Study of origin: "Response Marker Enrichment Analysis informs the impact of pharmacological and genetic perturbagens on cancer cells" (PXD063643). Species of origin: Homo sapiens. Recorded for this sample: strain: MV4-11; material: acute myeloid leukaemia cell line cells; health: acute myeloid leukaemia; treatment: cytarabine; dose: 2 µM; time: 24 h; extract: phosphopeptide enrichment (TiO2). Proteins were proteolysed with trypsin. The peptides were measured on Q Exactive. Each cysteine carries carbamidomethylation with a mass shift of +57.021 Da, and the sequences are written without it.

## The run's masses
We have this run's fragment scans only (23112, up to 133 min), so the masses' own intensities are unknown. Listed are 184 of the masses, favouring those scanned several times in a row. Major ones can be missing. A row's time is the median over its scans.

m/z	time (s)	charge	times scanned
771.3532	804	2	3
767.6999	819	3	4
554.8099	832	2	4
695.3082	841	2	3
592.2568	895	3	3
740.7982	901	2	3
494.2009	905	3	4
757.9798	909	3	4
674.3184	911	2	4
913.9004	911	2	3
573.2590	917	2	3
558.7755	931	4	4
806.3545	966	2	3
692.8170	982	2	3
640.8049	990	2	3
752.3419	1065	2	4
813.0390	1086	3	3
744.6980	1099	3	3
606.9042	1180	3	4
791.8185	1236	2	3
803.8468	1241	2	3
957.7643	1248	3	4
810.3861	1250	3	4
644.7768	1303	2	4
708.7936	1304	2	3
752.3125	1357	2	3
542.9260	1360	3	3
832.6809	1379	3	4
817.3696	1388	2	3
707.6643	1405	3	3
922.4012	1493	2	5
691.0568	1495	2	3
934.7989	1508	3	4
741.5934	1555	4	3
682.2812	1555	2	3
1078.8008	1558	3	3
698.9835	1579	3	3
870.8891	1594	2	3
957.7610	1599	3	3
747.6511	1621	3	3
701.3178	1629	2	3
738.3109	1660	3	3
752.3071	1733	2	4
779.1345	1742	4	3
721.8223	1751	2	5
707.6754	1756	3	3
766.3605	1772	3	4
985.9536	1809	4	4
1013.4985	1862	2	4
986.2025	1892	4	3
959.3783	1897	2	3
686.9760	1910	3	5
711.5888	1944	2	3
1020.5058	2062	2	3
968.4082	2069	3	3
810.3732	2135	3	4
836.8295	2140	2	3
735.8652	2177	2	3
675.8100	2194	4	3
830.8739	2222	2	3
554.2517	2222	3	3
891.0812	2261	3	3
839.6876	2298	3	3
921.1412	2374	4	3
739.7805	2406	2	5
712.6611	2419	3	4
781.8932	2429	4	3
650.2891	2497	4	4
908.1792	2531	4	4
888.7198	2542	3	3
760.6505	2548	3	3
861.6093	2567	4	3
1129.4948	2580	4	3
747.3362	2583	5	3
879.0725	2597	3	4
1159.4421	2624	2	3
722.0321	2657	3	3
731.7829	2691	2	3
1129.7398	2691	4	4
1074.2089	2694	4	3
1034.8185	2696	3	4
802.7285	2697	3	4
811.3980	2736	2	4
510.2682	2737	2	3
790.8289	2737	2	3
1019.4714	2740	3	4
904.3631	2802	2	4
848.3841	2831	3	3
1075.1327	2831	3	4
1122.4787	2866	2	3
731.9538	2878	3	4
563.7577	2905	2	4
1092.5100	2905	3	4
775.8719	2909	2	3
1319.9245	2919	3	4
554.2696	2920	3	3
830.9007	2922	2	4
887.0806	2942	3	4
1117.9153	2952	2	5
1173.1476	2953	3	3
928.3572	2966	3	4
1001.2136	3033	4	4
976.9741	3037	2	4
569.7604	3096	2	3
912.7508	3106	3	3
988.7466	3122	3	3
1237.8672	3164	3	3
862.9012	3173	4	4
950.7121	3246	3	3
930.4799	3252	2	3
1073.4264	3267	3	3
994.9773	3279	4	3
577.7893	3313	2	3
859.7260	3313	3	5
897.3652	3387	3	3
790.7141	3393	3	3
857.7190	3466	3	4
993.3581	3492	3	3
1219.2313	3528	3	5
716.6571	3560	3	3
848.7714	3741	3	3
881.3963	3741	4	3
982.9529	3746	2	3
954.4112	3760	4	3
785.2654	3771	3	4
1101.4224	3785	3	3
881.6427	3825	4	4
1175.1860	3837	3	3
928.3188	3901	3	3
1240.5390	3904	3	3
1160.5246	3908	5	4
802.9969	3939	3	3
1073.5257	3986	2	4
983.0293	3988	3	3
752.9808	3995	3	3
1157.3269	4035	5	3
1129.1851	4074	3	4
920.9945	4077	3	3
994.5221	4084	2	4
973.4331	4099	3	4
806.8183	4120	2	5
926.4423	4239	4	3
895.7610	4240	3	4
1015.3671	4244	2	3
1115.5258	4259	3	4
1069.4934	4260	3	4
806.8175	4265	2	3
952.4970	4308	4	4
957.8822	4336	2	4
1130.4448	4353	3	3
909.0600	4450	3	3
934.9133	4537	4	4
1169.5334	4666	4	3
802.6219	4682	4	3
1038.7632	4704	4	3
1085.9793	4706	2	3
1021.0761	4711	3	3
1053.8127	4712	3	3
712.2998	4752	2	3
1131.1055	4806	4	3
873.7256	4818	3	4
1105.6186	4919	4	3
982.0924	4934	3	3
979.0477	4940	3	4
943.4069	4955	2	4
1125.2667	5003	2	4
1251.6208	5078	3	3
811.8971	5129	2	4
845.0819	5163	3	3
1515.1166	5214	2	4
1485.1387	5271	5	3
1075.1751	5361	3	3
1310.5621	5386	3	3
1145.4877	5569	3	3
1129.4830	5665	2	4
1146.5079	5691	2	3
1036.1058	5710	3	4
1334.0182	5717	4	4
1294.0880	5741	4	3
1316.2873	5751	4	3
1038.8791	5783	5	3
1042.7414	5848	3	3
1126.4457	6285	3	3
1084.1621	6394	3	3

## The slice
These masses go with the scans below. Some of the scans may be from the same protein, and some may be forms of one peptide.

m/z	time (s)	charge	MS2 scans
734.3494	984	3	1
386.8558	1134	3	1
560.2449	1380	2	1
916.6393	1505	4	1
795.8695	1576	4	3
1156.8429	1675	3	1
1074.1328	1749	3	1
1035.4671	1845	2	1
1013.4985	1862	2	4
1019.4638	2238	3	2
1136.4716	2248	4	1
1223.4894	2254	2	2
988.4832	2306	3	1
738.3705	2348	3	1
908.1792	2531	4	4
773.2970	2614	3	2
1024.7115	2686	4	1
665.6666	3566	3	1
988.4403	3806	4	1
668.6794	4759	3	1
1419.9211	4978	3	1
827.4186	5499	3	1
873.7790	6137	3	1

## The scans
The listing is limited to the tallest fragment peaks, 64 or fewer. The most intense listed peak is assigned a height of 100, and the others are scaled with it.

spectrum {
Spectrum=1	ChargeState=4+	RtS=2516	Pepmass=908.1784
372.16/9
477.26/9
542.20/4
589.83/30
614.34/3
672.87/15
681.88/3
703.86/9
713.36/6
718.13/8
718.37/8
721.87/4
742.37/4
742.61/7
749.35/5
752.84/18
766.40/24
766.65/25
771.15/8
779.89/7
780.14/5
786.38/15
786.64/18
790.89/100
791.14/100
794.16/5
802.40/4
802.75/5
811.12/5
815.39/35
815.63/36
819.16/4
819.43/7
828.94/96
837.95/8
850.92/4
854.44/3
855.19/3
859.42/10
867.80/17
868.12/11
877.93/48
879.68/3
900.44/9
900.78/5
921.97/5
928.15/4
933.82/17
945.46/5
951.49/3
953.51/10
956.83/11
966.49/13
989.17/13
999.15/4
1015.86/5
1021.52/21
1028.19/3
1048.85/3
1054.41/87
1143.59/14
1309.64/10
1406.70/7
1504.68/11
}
ID: WGQPPS(ph)PTPVPRPPDADPNTPS(ph)PKPLEGRPER
Reliability: 55%
Next best: WGQPPSPT(ph)PVPRPPDADPNTPS(ph)PKPLEGRPER, 30%
Protein: Chromodomain-helicase-DNA-binding protein 4 (CHD4, Q14839)
Ion assignments for the leading candidate:
  372.16 b3
  477.26 y8^2
  589.83 y10^2
  614.34 y5
  672.87 y12-H3PO4^2
  713.36 y12-NH3^2
  721.87 y12^2
  815.39 y29^4
  815.63 y29^4 13C
  828.94 y15-H3PO4^2
  877.93 y15^2
  900.44 y24^3
  921.97 y17-H3PO4^2
  953.51 y8
  966.49 y26^3

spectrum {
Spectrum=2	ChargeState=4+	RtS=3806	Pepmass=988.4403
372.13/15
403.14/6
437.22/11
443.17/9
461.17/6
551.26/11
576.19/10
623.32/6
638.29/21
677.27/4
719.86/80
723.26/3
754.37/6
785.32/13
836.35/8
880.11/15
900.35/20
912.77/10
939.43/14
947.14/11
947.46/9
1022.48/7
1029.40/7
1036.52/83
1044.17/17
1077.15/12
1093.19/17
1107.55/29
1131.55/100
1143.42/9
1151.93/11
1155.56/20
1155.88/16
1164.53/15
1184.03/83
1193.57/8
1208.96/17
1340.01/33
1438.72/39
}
ID: (ac)-MESADFYEAEPRPPMSSHLQS(ph)PPHAPSSAAFGFPR
Reliability: 75%
Next best: (ac)-MESADFY(ph)EAEPRPPMSSHLQSPPHAPSSAAFGFPR, 10%
Protein: CCAAT/enhancer-binding protein alpha (CEBPA, P49715)
Ion assignments for the leading candidate:
  443.17 b4-H2O
  461.17 b4
  576.19 b5
  623.32 y5
  719.86 y14^2
  723.26 b6
  754.37 y15-H3PO4^2
  912.77 y25^3
  1022.48 y28^3
  1036.52 y10
  1107.55 y11
  1193.57 y22^2
  1438.72 y14

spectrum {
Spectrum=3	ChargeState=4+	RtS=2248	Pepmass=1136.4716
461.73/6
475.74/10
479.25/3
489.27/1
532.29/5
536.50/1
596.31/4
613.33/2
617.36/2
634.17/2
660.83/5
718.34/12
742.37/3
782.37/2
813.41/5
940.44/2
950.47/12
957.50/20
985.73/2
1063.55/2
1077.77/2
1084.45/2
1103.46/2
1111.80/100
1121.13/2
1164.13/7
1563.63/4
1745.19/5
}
ID: LLRDDEAHLQEDQGEEECFHDCSAS(ph)FEEEPGADKVENK
Reliability: 45%
Next best: LLRDDEAHLQEDQGEEECFHDCS(ph)ASFEEEPGADKVENK, 45%
Protein: Tetratricopeptide repeat protein 1 (TTC1, Q99614)
Ion assignments for the leading candidate:
  475.74 b8^2
  479.25 y9^2
  489.27 y4
  596.31 b10^2
  613.33 b5
  617.36 y5
  660.83 b11^2
  718.34 b12^2
  742.37 b6
  782.37 b13^2
  813.41 b7
  950.47 b8
  957.50 y9
  1063.55 b9
  1084.45 b18^2

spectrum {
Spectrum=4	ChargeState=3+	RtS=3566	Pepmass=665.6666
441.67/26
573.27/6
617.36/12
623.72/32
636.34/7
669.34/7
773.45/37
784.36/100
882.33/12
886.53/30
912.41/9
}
ID: SNS(ph)RLEDQVIGVALQASK
Reliability: 50%
Next best: S(ph)NSRLEDQVIGVALQASK, 40%
Protein: Glutamine and serine-rich protein 1 (QSER1, Q2KHR3)
Ion assignments for the leading candidate:
  441.67 b7^2
  617.36 y6
  669.34 b6-H3PO4
  773.45 y8
  784.36 b7-H3PO4
  882.33 b7
  886.53 y9
  912.41 b8-H3PO4

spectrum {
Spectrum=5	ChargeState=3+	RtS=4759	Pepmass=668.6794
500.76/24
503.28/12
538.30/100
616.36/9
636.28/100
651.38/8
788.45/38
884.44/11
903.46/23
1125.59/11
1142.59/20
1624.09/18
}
ID: LQANLTFDPAALLPGAS(ph)PK
Reliability: 90%
Next best: none in contention
Protein: CapZ-interacting protein (RCSD1, Q6JBY9)
Ion assignments:
  538.30 y6-H3PO4
  636.28 y6
  651.38 y7-H3PO4
  788.45 b7
  903.46 b8
  1142.59 b11

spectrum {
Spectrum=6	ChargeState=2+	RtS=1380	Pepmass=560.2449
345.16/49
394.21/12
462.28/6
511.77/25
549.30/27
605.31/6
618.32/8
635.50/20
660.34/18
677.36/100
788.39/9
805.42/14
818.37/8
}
ID: S(ph)FQQSSLSR
Reliability: 99%
Next best: none in contention
Protein: Matrin-3 (MATR3, P43243)
Ion assignments:
  394.21 y7-H2O^2
  462.28 y4
  549.30 y5
  660.34 y6-NH3
  677.36 y6
  788.39 y7-NH3
  805.42 y7

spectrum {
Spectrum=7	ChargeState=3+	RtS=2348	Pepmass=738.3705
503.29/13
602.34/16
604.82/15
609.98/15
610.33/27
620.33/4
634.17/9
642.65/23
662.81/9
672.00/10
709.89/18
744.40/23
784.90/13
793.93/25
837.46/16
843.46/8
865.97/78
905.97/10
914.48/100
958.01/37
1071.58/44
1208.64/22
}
ID: TVSPGSVS(ph)PIHGQGQVVENLK
Reliability: 98%
Next best: none in contention
Protein: Intersectin-2 (ITSN2, Q9NZM3)
Ion assignments:
  503.29 y4
  602.34 y5
  604.82 y11^2
  642.65 y18^3
  709.89 y13^2
  744.40 y14-H3PO4^2
  793.93 y15-H3PO4^2
  837.46 y16-H3PO4^2
  865.97 y17-H3PO4^2
  914.48 y18-H3PO4^2
  958.01 y19-H3PO4^2
  1071.58 y10
  1208.64 y11

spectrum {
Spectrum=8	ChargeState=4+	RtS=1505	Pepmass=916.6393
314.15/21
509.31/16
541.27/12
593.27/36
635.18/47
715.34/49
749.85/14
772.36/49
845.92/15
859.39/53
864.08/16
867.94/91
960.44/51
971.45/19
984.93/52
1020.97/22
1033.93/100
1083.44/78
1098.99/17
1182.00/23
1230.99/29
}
ID: ARRS(ph)S(ph)EEVDGQHPAQEEVPESPQTSGPEAENR
Reliability: 45%
Next best: ARRSS(ph)EEVDGQHPAQEEVPES(ph)PQTSGPEAENR, 5%; ARRS(ph)SEEVDGQHPAQEEVPES(ph)PQTSGPEAENR, 5%
Protein: CapZ-interacting protein (RCSD1, Q6JBY9), if the peptide is right
Ion assignments for the leading candidate:
  593.27 y11^2
  715.34 y6
  749.85 y14^2
  772.36 y7
  859.39 y8
  960.44 y9
  984.93 b17-H3PO4^2
  1083.44 b18^2
  1230.99 b21-H2O^2

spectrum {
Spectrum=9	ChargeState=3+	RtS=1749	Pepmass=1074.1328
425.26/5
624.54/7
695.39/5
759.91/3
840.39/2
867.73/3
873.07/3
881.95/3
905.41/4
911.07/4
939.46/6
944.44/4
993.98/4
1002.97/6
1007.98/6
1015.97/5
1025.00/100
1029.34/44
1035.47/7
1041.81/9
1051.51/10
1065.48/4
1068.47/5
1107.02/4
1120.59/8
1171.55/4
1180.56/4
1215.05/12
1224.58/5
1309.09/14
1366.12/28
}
ID: EYVNSTS(ph)EESHDEDEIRPVQQQDLHR
Reliability: 40%
Next best: EYVNSTSEES(ph)HDEDEIRPVQQQDLHR, 35%; EYVNS(ph)TSEESHDEDEIRPVQQQDLHR, 5%
Protein: Outer mitochondrial transmembrane helix translocase (ATAD1, Q8NBU5)
Ion assignments for the leading candidate:
  425.26 y3
  695.39 y11^2
  759.91 y12^2
  881.95 y14^2
  939.46 y15^2
  1007.98 y16^2
  1051.51 y17^2
  1068.47 precursor-NH3^3
  1107.02 y18-H2O^2
  1120.59 y9
  1171.55 y19-H2O^2
  1180.56 y19^2
  1215.05 y20-H3PO4^2
  1309.09 y22-H3PO4^2
  1366.12 y23-H3PO4^2

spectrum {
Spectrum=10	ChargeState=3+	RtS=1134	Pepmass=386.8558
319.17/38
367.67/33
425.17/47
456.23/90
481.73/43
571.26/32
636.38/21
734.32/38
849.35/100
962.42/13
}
ID: PVLDYDHGSR
Reliability: 99%
Next best: none in contention
Protein: Matrin-3 (MATR3, P43243)
Ion assignments:
  319.17 y3
  367.67 y6^2
  425.17 y7^2
  456.23 y4
  481.73 y8^2
  571.26 y5
  734.32 y6
  849.35 y7
  962.42 y8

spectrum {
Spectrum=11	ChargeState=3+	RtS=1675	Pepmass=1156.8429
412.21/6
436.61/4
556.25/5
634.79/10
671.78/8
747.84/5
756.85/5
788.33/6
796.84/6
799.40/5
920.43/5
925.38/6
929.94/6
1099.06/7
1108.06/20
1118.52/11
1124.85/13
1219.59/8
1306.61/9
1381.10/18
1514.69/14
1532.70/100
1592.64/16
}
ID: RTNS(ph)DSALHQSTMTPTQPESFSSGSQDVHQK
Reliability: 25%
Next best: RT(ph)NSDSALHQSTMTPTQPESFSSGSQDVHQK, 15%; RTNSDS(ph)ALHQSTMTPTQPESFSSGSQDVHQK, 10%
Protein: CREB-regulated transcription coactivator 1 (CRTC1, Q6UUV9), if the peptide is right
Ion assignments for the leading candidate:
  412.21 y7-H2O^2
  556.25 b5-H3PO4
  756.85 b14-H3PO4^2
  796.84 b14-H2O^2
  925.38 b8
  929.94 y17^2
  1219.59 y11
  1306.61 y12
  1514.69 y14-H2O
  1532.70 y14
  1592.64 b14-H2O

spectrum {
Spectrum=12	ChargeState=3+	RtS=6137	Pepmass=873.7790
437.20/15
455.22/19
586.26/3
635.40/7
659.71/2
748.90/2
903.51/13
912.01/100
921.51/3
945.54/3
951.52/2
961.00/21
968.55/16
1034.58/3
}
ID: (pyro)-QLTEMLPSILNQLGADSLTS(ph)LRR
Reliability: 20%
Next best: (pyro)-QLTEMLPSILNQLGADS(ph)LTSLRR, 15%; (pyro)-QLTEMLPS(ph)ILNQLGADSLTSLRR, 10%; (pyro)-QLTEMLPSILNQLGADSLT(ph)SLRR, 10%
Protein: Transcription factor BTF3 (BTF3, P20290), if the peptide is right
Ion assignments for the leading candidate:
  437.20 b4-H2O
  455.22 b4
  586.26 b5
  912.01 y17-H3PO4^2
  961.00 y17^2
  968.55 y18-H3PO4^2

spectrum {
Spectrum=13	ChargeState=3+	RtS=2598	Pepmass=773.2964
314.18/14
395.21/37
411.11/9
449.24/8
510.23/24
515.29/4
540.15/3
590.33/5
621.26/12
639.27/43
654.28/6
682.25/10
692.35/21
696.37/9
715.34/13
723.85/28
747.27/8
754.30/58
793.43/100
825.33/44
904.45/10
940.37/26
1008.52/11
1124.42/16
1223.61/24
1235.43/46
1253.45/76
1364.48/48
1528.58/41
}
ID: VVDYSQFQES(ph)DDADEDYGR
Reliability: 95%
Next best: none in contention
Protein: Nuclear ubiquitous casein and cyclin-dependent kinase substrate 1 (NUCKS1, Q9H1E3)
Ion assignments:
  395.21 y3
  510.23 y4
  621.26 y5-H2O
  639.27 y5
  754.30 y6
  825.33 y7
  940.37 y8
  1124.42 y10-H3PO4
  1253.45 y11-H3PO4
  1528.58 y13-H3PO4

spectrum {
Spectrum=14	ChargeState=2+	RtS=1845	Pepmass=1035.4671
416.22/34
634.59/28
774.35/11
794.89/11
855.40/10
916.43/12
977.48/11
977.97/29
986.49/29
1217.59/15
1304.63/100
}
ID: LDSS(ph)PSVSSTLAAKDDPDGK
Reliability: 55%
Next best: LDS(ph)SPSVSSTLAAKDDPDGK, 25%; LDSSPS(ph)VSSTLAAKDDPDGK, 5%
Protein: Treacle protein (TCOF1, Q13428)
Ion assignments for the leading candidate:
  416.22 y4
  774.35 y7
  916.43 y9
  986.49 precursor-H3PO4^2
  1217.59 y12
  1304.63 y13

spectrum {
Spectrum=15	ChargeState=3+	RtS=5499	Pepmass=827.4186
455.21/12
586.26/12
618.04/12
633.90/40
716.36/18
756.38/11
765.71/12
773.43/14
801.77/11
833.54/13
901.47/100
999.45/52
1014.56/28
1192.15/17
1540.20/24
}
ID: QLTEMLPSILNQLGADSLTS(ph)LR
Reliability: 35%
Next best: QLTEMLPSILNQLGADS(ph)LTSLR, 30%; QLTEMLPSILNQLGADSLT(ph)SLR, 25%
Protein: Transcription factor BTF3 (BTF3, P20290)
Ion assignments for the leading candidate:
  455.21 y3
  586.26 b5-NH3
  716.36 b6
  756.38 y6
  773.43 y7-H3PO4
  901.47 y9-H3PO4
  999.45 y9
  1014.56 y10-H3PO4

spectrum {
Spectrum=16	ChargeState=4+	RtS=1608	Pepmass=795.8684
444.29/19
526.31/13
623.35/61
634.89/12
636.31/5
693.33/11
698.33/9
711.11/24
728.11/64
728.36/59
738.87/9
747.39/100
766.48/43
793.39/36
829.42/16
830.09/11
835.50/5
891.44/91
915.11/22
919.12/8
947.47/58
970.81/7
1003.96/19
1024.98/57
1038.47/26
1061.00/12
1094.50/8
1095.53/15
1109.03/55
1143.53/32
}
ID: unknown

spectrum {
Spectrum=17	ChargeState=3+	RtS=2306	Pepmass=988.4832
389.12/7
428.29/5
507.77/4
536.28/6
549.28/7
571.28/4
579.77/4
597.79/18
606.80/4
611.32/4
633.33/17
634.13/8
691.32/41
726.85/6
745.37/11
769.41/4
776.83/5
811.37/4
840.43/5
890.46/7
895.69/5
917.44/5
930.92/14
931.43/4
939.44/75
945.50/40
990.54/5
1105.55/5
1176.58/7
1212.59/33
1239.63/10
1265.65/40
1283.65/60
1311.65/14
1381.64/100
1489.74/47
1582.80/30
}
ID: KQEGPATQVDSAVGTLPATS(ph)PQSTSVQAK
Reliability: 85%
Next best: KQEGPATQVDSAVGTLPAT(ph)SPQSTSVQAK, 5%
Protein: a variant or close relative of Treacle protein (TCOF1, Q13428)
Ion assignments for the leading candidate:
  507.77 y10-H3PO4^2
  571.28 b11^2
  597.79 b12-H2O^2
  606.80 b12^2
  611.32 b6
  691.32 y13^2
  726.85 b15-NH3^2
  840.43 b8
  945.50 y9
  1212.59 b12
  1283.65 y13-H3PO4
  1311.65 b13
  1381.64 y13
  1582.80 b16

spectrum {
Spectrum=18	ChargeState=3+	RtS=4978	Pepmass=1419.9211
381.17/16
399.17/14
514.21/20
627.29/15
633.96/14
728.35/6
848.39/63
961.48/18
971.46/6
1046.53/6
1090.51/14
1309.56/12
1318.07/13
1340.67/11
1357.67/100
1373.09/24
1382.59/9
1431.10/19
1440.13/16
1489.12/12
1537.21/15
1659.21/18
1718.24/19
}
ID: DPSVDITQDLVDES(ph)EEERFDDMSS(ph)PGLELPSCELSR as its M+1 isotope
Reliability: 55%
Next best: DPSVDITQDLVDESEEERFDDMS(ph)S(ph)PGLELPSCELSR as its M+1 isotope, 20%; DPSVDITQDLVDES(ph)EEERFDDMS(ph)SPGLELPSCELSR as its M+1 isotope, 5%
Protein: Serine/threonine-protein phosphatase 4 regulatory subunit 3A (PPP4R3A, Q6IN85), if the peptide is right
Ion assignments for the leading candidate:
  381.17 b4-H2O
  514.21 b5
  627.29 b6
  728.35 b7
  848.39 y7
  961.48 y8
  1090.51 y9
  1318.07 b23-H3PO4^2
  1340.67 y12-NH3
  1357.67 y12
  1431.10 y24-H3PO4^2

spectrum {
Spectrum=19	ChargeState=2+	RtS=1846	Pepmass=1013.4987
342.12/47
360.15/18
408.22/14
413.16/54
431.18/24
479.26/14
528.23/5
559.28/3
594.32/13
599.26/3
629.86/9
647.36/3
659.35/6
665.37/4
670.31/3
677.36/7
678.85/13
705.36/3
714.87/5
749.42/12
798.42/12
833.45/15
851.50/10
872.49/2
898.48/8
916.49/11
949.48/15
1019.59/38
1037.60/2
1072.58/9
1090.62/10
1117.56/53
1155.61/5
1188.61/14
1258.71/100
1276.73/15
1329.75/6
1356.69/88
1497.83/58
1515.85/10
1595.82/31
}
ID: (ac)-SETAPAAPAAPAPAEKT(ph)PVK
Reliability: 90%
Next best: none in contention
Protein: Histone H1.4 (H1-4, P10412)
Ion assignments:
  342.12 b3-H2O
  408.22 int PAAPA
  431.18 b4
  479.26 int PAAPAA
  528.23 b5
  559.28 y10^2
  594.32 int PAPAEK
  599.26 b6
  629.86 y13-H3PO4^2
  665.37 y14-H3PO4^2
  670.31 b7
  678.85 y13^2
  705.36 y14-H2O^2
  749.42 y16-H3PO4^2
  798.42 y16^2
  851.50 y8-H3PO4
  949.48 y8
  1019.59 y10-H3PO4
  1090.62 y11-H3PO4
  1117.56 y10
  1188.61 y11
  1258.71 y13-H3PO4
  1329.75 y14-H3PO4
  1356.69 y13
  1497.83 y16-H3PO4
  1595.82 y16

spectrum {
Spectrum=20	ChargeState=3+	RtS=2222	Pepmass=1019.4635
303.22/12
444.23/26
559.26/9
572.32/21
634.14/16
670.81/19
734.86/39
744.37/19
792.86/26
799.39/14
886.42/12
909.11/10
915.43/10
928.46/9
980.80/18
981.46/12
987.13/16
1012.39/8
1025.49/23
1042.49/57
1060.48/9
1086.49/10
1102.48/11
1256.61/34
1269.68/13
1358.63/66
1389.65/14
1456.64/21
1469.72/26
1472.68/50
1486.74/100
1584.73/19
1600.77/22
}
ID: SEPVKEESSELEQPFAQDTS(ph)SVGPDRK
Reliability: 35%
Next best: SEPVKEESSELEQPFAQDTSS(ph)VGPDRK, 30%; SEPVKEESSELEQPFAQDT(ph)SSVGPDRK, 25%
Protein: Scaffold attachment factor B1 (SAFB, Q15424) (or a close relative)
Ion assignments for the leading candidate:
  303.22 y2
  444.23 int QPFA
  559.26 int PFAQD
  572.32 y5
  792.86 y14^2
  799.39 b7
  886.42 b8
  1472.68 b13
  1486.74 y14-H3PO4
  1584.73 y14

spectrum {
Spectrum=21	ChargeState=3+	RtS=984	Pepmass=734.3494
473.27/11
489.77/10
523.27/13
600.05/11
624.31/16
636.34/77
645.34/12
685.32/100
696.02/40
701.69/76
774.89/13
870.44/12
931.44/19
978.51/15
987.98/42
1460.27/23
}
ID: KLGAGEGGEASVS(ph)PEKTSTTSK
Reliability: 70%
Next best: KLGAGEGGEAS(ph)VSPEKTSTTSK, 15%
Protein: Treacle protein (TCOF1, Q13428)
Ion assignments for the leading candidate:
  489.77 y9^2
  523.27 y5
  624.31 y6
  701.69 precursor-H3PO4^3
  870.44 b10
  931.44 y20-H3PO4^2
  978.51 y9
  987.98 y21-H3PO4^2

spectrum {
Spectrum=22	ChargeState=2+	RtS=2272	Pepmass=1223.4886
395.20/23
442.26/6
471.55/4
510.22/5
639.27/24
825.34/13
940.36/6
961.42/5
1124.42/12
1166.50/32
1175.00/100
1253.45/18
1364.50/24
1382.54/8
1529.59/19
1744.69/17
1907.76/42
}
Relative to scan 13, this peptide measures about 128.10 Da heavier. Shared peaks include scan 13's y3, y4, y5, y7 and y8.
ID: KVVDYSQFQES(ph)DDADEDYGR
Reliability: 75%
Next best: KVVDYS(ph)QFQESDDADEDYGR, 10%
Protein: Nuclear ubiquitous casein and cyclin-dependent kinase substrate 1 (NUCKS1, Q9H1E3)
Ion assignments for the leading candidate:
  395.20 y3
  442.26 b4
  510.22 y4
  639.27 y5
  825.34 y7
  940.36 y8
  1124.42 y10-H3PO4
  1253.45 y11-H3PO4

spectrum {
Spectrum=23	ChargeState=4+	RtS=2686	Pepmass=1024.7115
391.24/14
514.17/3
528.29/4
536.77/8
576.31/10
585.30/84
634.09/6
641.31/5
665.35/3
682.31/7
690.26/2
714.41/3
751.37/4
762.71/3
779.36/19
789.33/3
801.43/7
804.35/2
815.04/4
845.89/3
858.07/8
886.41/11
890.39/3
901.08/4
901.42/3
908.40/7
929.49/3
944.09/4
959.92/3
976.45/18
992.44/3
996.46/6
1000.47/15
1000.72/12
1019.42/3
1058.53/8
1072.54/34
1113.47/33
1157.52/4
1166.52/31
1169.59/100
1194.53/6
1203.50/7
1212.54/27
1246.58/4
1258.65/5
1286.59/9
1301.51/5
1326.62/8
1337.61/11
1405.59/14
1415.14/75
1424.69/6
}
ID: (pyro)-QIAQSKEDDDVIVNKPHVS(ph)DEEEEEPPFYHHPFK
Reliability: 90%
Next best: none in contention
Protein: Protein SON (SON, P18583)
Ion assignments:
  391.24 y3
  528.29 y4
  536.77 y8^2
  585.30 y9^2
  665.35 y5
  682.31 int PFYHH
  751.37 b7-NH3
  779.36 int PPFYHH
  804.35 b21^3
  890.39 b23^3
  1072.54 y8
  1113.47 b10
  1166.52 y19-H3PO4^2
  1169.59 y9
  1194.53 b11-H2O
  1212.54 b11
  1415.14 b25-H3PO4^2
  1424.69 b13

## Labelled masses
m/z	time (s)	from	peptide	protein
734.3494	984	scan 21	KLGAGEGGEASVS(ph)PEKTSTTSK (site uncertain)	TCOF1
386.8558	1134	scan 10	PVLDYDHGSR	MATR3
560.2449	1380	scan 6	S(ph)FQQSSLSR	MATR3
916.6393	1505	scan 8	ARRS(ph)S(ph)EEVDGQHPAQEEVPESPQTSGPEAENR (only a guess)	RCSD1, if the peptide is right
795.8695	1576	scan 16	not assigned	-
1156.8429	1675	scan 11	RTNS(ph)DSALHQSTMTPTQPESFSSGSQDVHQK (only a guess)	CRTC1, if the peptide is right
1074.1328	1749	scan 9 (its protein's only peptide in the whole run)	EYVNSTS(ph)EESHDEDEIRPVQQQDLHR (site uncertain)	ATAD1 (rests on one peptide)
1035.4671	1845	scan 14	LDSS(ph)PSVSSTLAAKDDPDGK (site uncertain)	TCOF1
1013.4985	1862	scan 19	(ac)-SETAPAAPAAPAPAEKT(ph)PVK	H1-4
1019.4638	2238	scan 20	SEPVKEESSELEQPFAQDTS(ph)SVGPDRK (site uncertain)	SAFB (or a close relative)
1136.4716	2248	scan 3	LLRDDEAHLQEDQGEEECFHDCSAS(ph)FEEEPGADKVENK (site uncertain)	TTC1
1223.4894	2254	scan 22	KVVDYSQFQES(ph)DDADEDYGR (site uncertain)	NUCKS1
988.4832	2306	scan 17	KQEGPATQVDSAVGTLPATS(ph)PQSTSVQAK (site uncertain)	a variant or close relative of TCOF1
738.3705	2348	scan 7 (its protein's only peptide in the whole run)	TVSPGSVS(ph)PIHGQGQVVENLK	ITSN2 (rests on one peptide)
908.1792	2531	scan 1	WGQPPS(ph)PTPVPRPPDADPNTPS(ph)PKPLEGRPER (site uncertain)	CHD4
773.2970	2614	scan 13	VVDYSQFQES(ph)DDADEDYGR	NUCKS1
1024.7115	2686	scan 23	(pyro)-QIAQSKEDDDVIVNKPHVS(ph)DEEEEEPPFYHHPFK	SON
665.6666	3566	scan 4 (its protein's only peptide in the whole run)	SNS(ph)RLEDQVIGVALQASK (site uncertain)	QSER1 (rests on one peptide)
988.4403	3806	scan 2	(ac)-MESADFYEAEPRPPMSSHLQS(ph)PPHAPSSAAFGFPR (site uncertain)	CEBPA
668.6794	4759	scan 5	LQANLTFDPAALLPGAS(ph)PK	RCSD1
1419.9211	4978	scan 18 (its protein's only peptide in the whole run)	DPSVDITQDLVDES(ph)EEERFDDMSS(ph)PGLELPSCELSR as its M+1 isotope (uncertain)	PPP4R3A, if the peptide is right (rests on one peptide)
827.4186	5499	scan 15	QLTEMLPSILNQLGADSLTS(ph)LR (site uncertain)	BTF3
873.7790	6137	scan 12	(pyro)-QLTEMLPSILNQLGADSLTS(ph)LRR (only a guess)	BTF3, if the peptide is right

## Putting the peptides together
- Scans 6 and 10: 2 peptides of Matrin-3 (MATR3, P43243). These scans cover residues 4-12 and 198-207 of its 847 residues.
- Scans 13 and 22: 2 peptides of Nuclear ubiquitous casein and cyclin-dependent kinase substrate 1 (NUCKS1, Q9H1E3). These scans cover residues 9-28 of its 243 residues.
- Scans 14, 17 and 21: 3 peptides of Treacle protein (TCOF1, Q13428) or of its close relatives.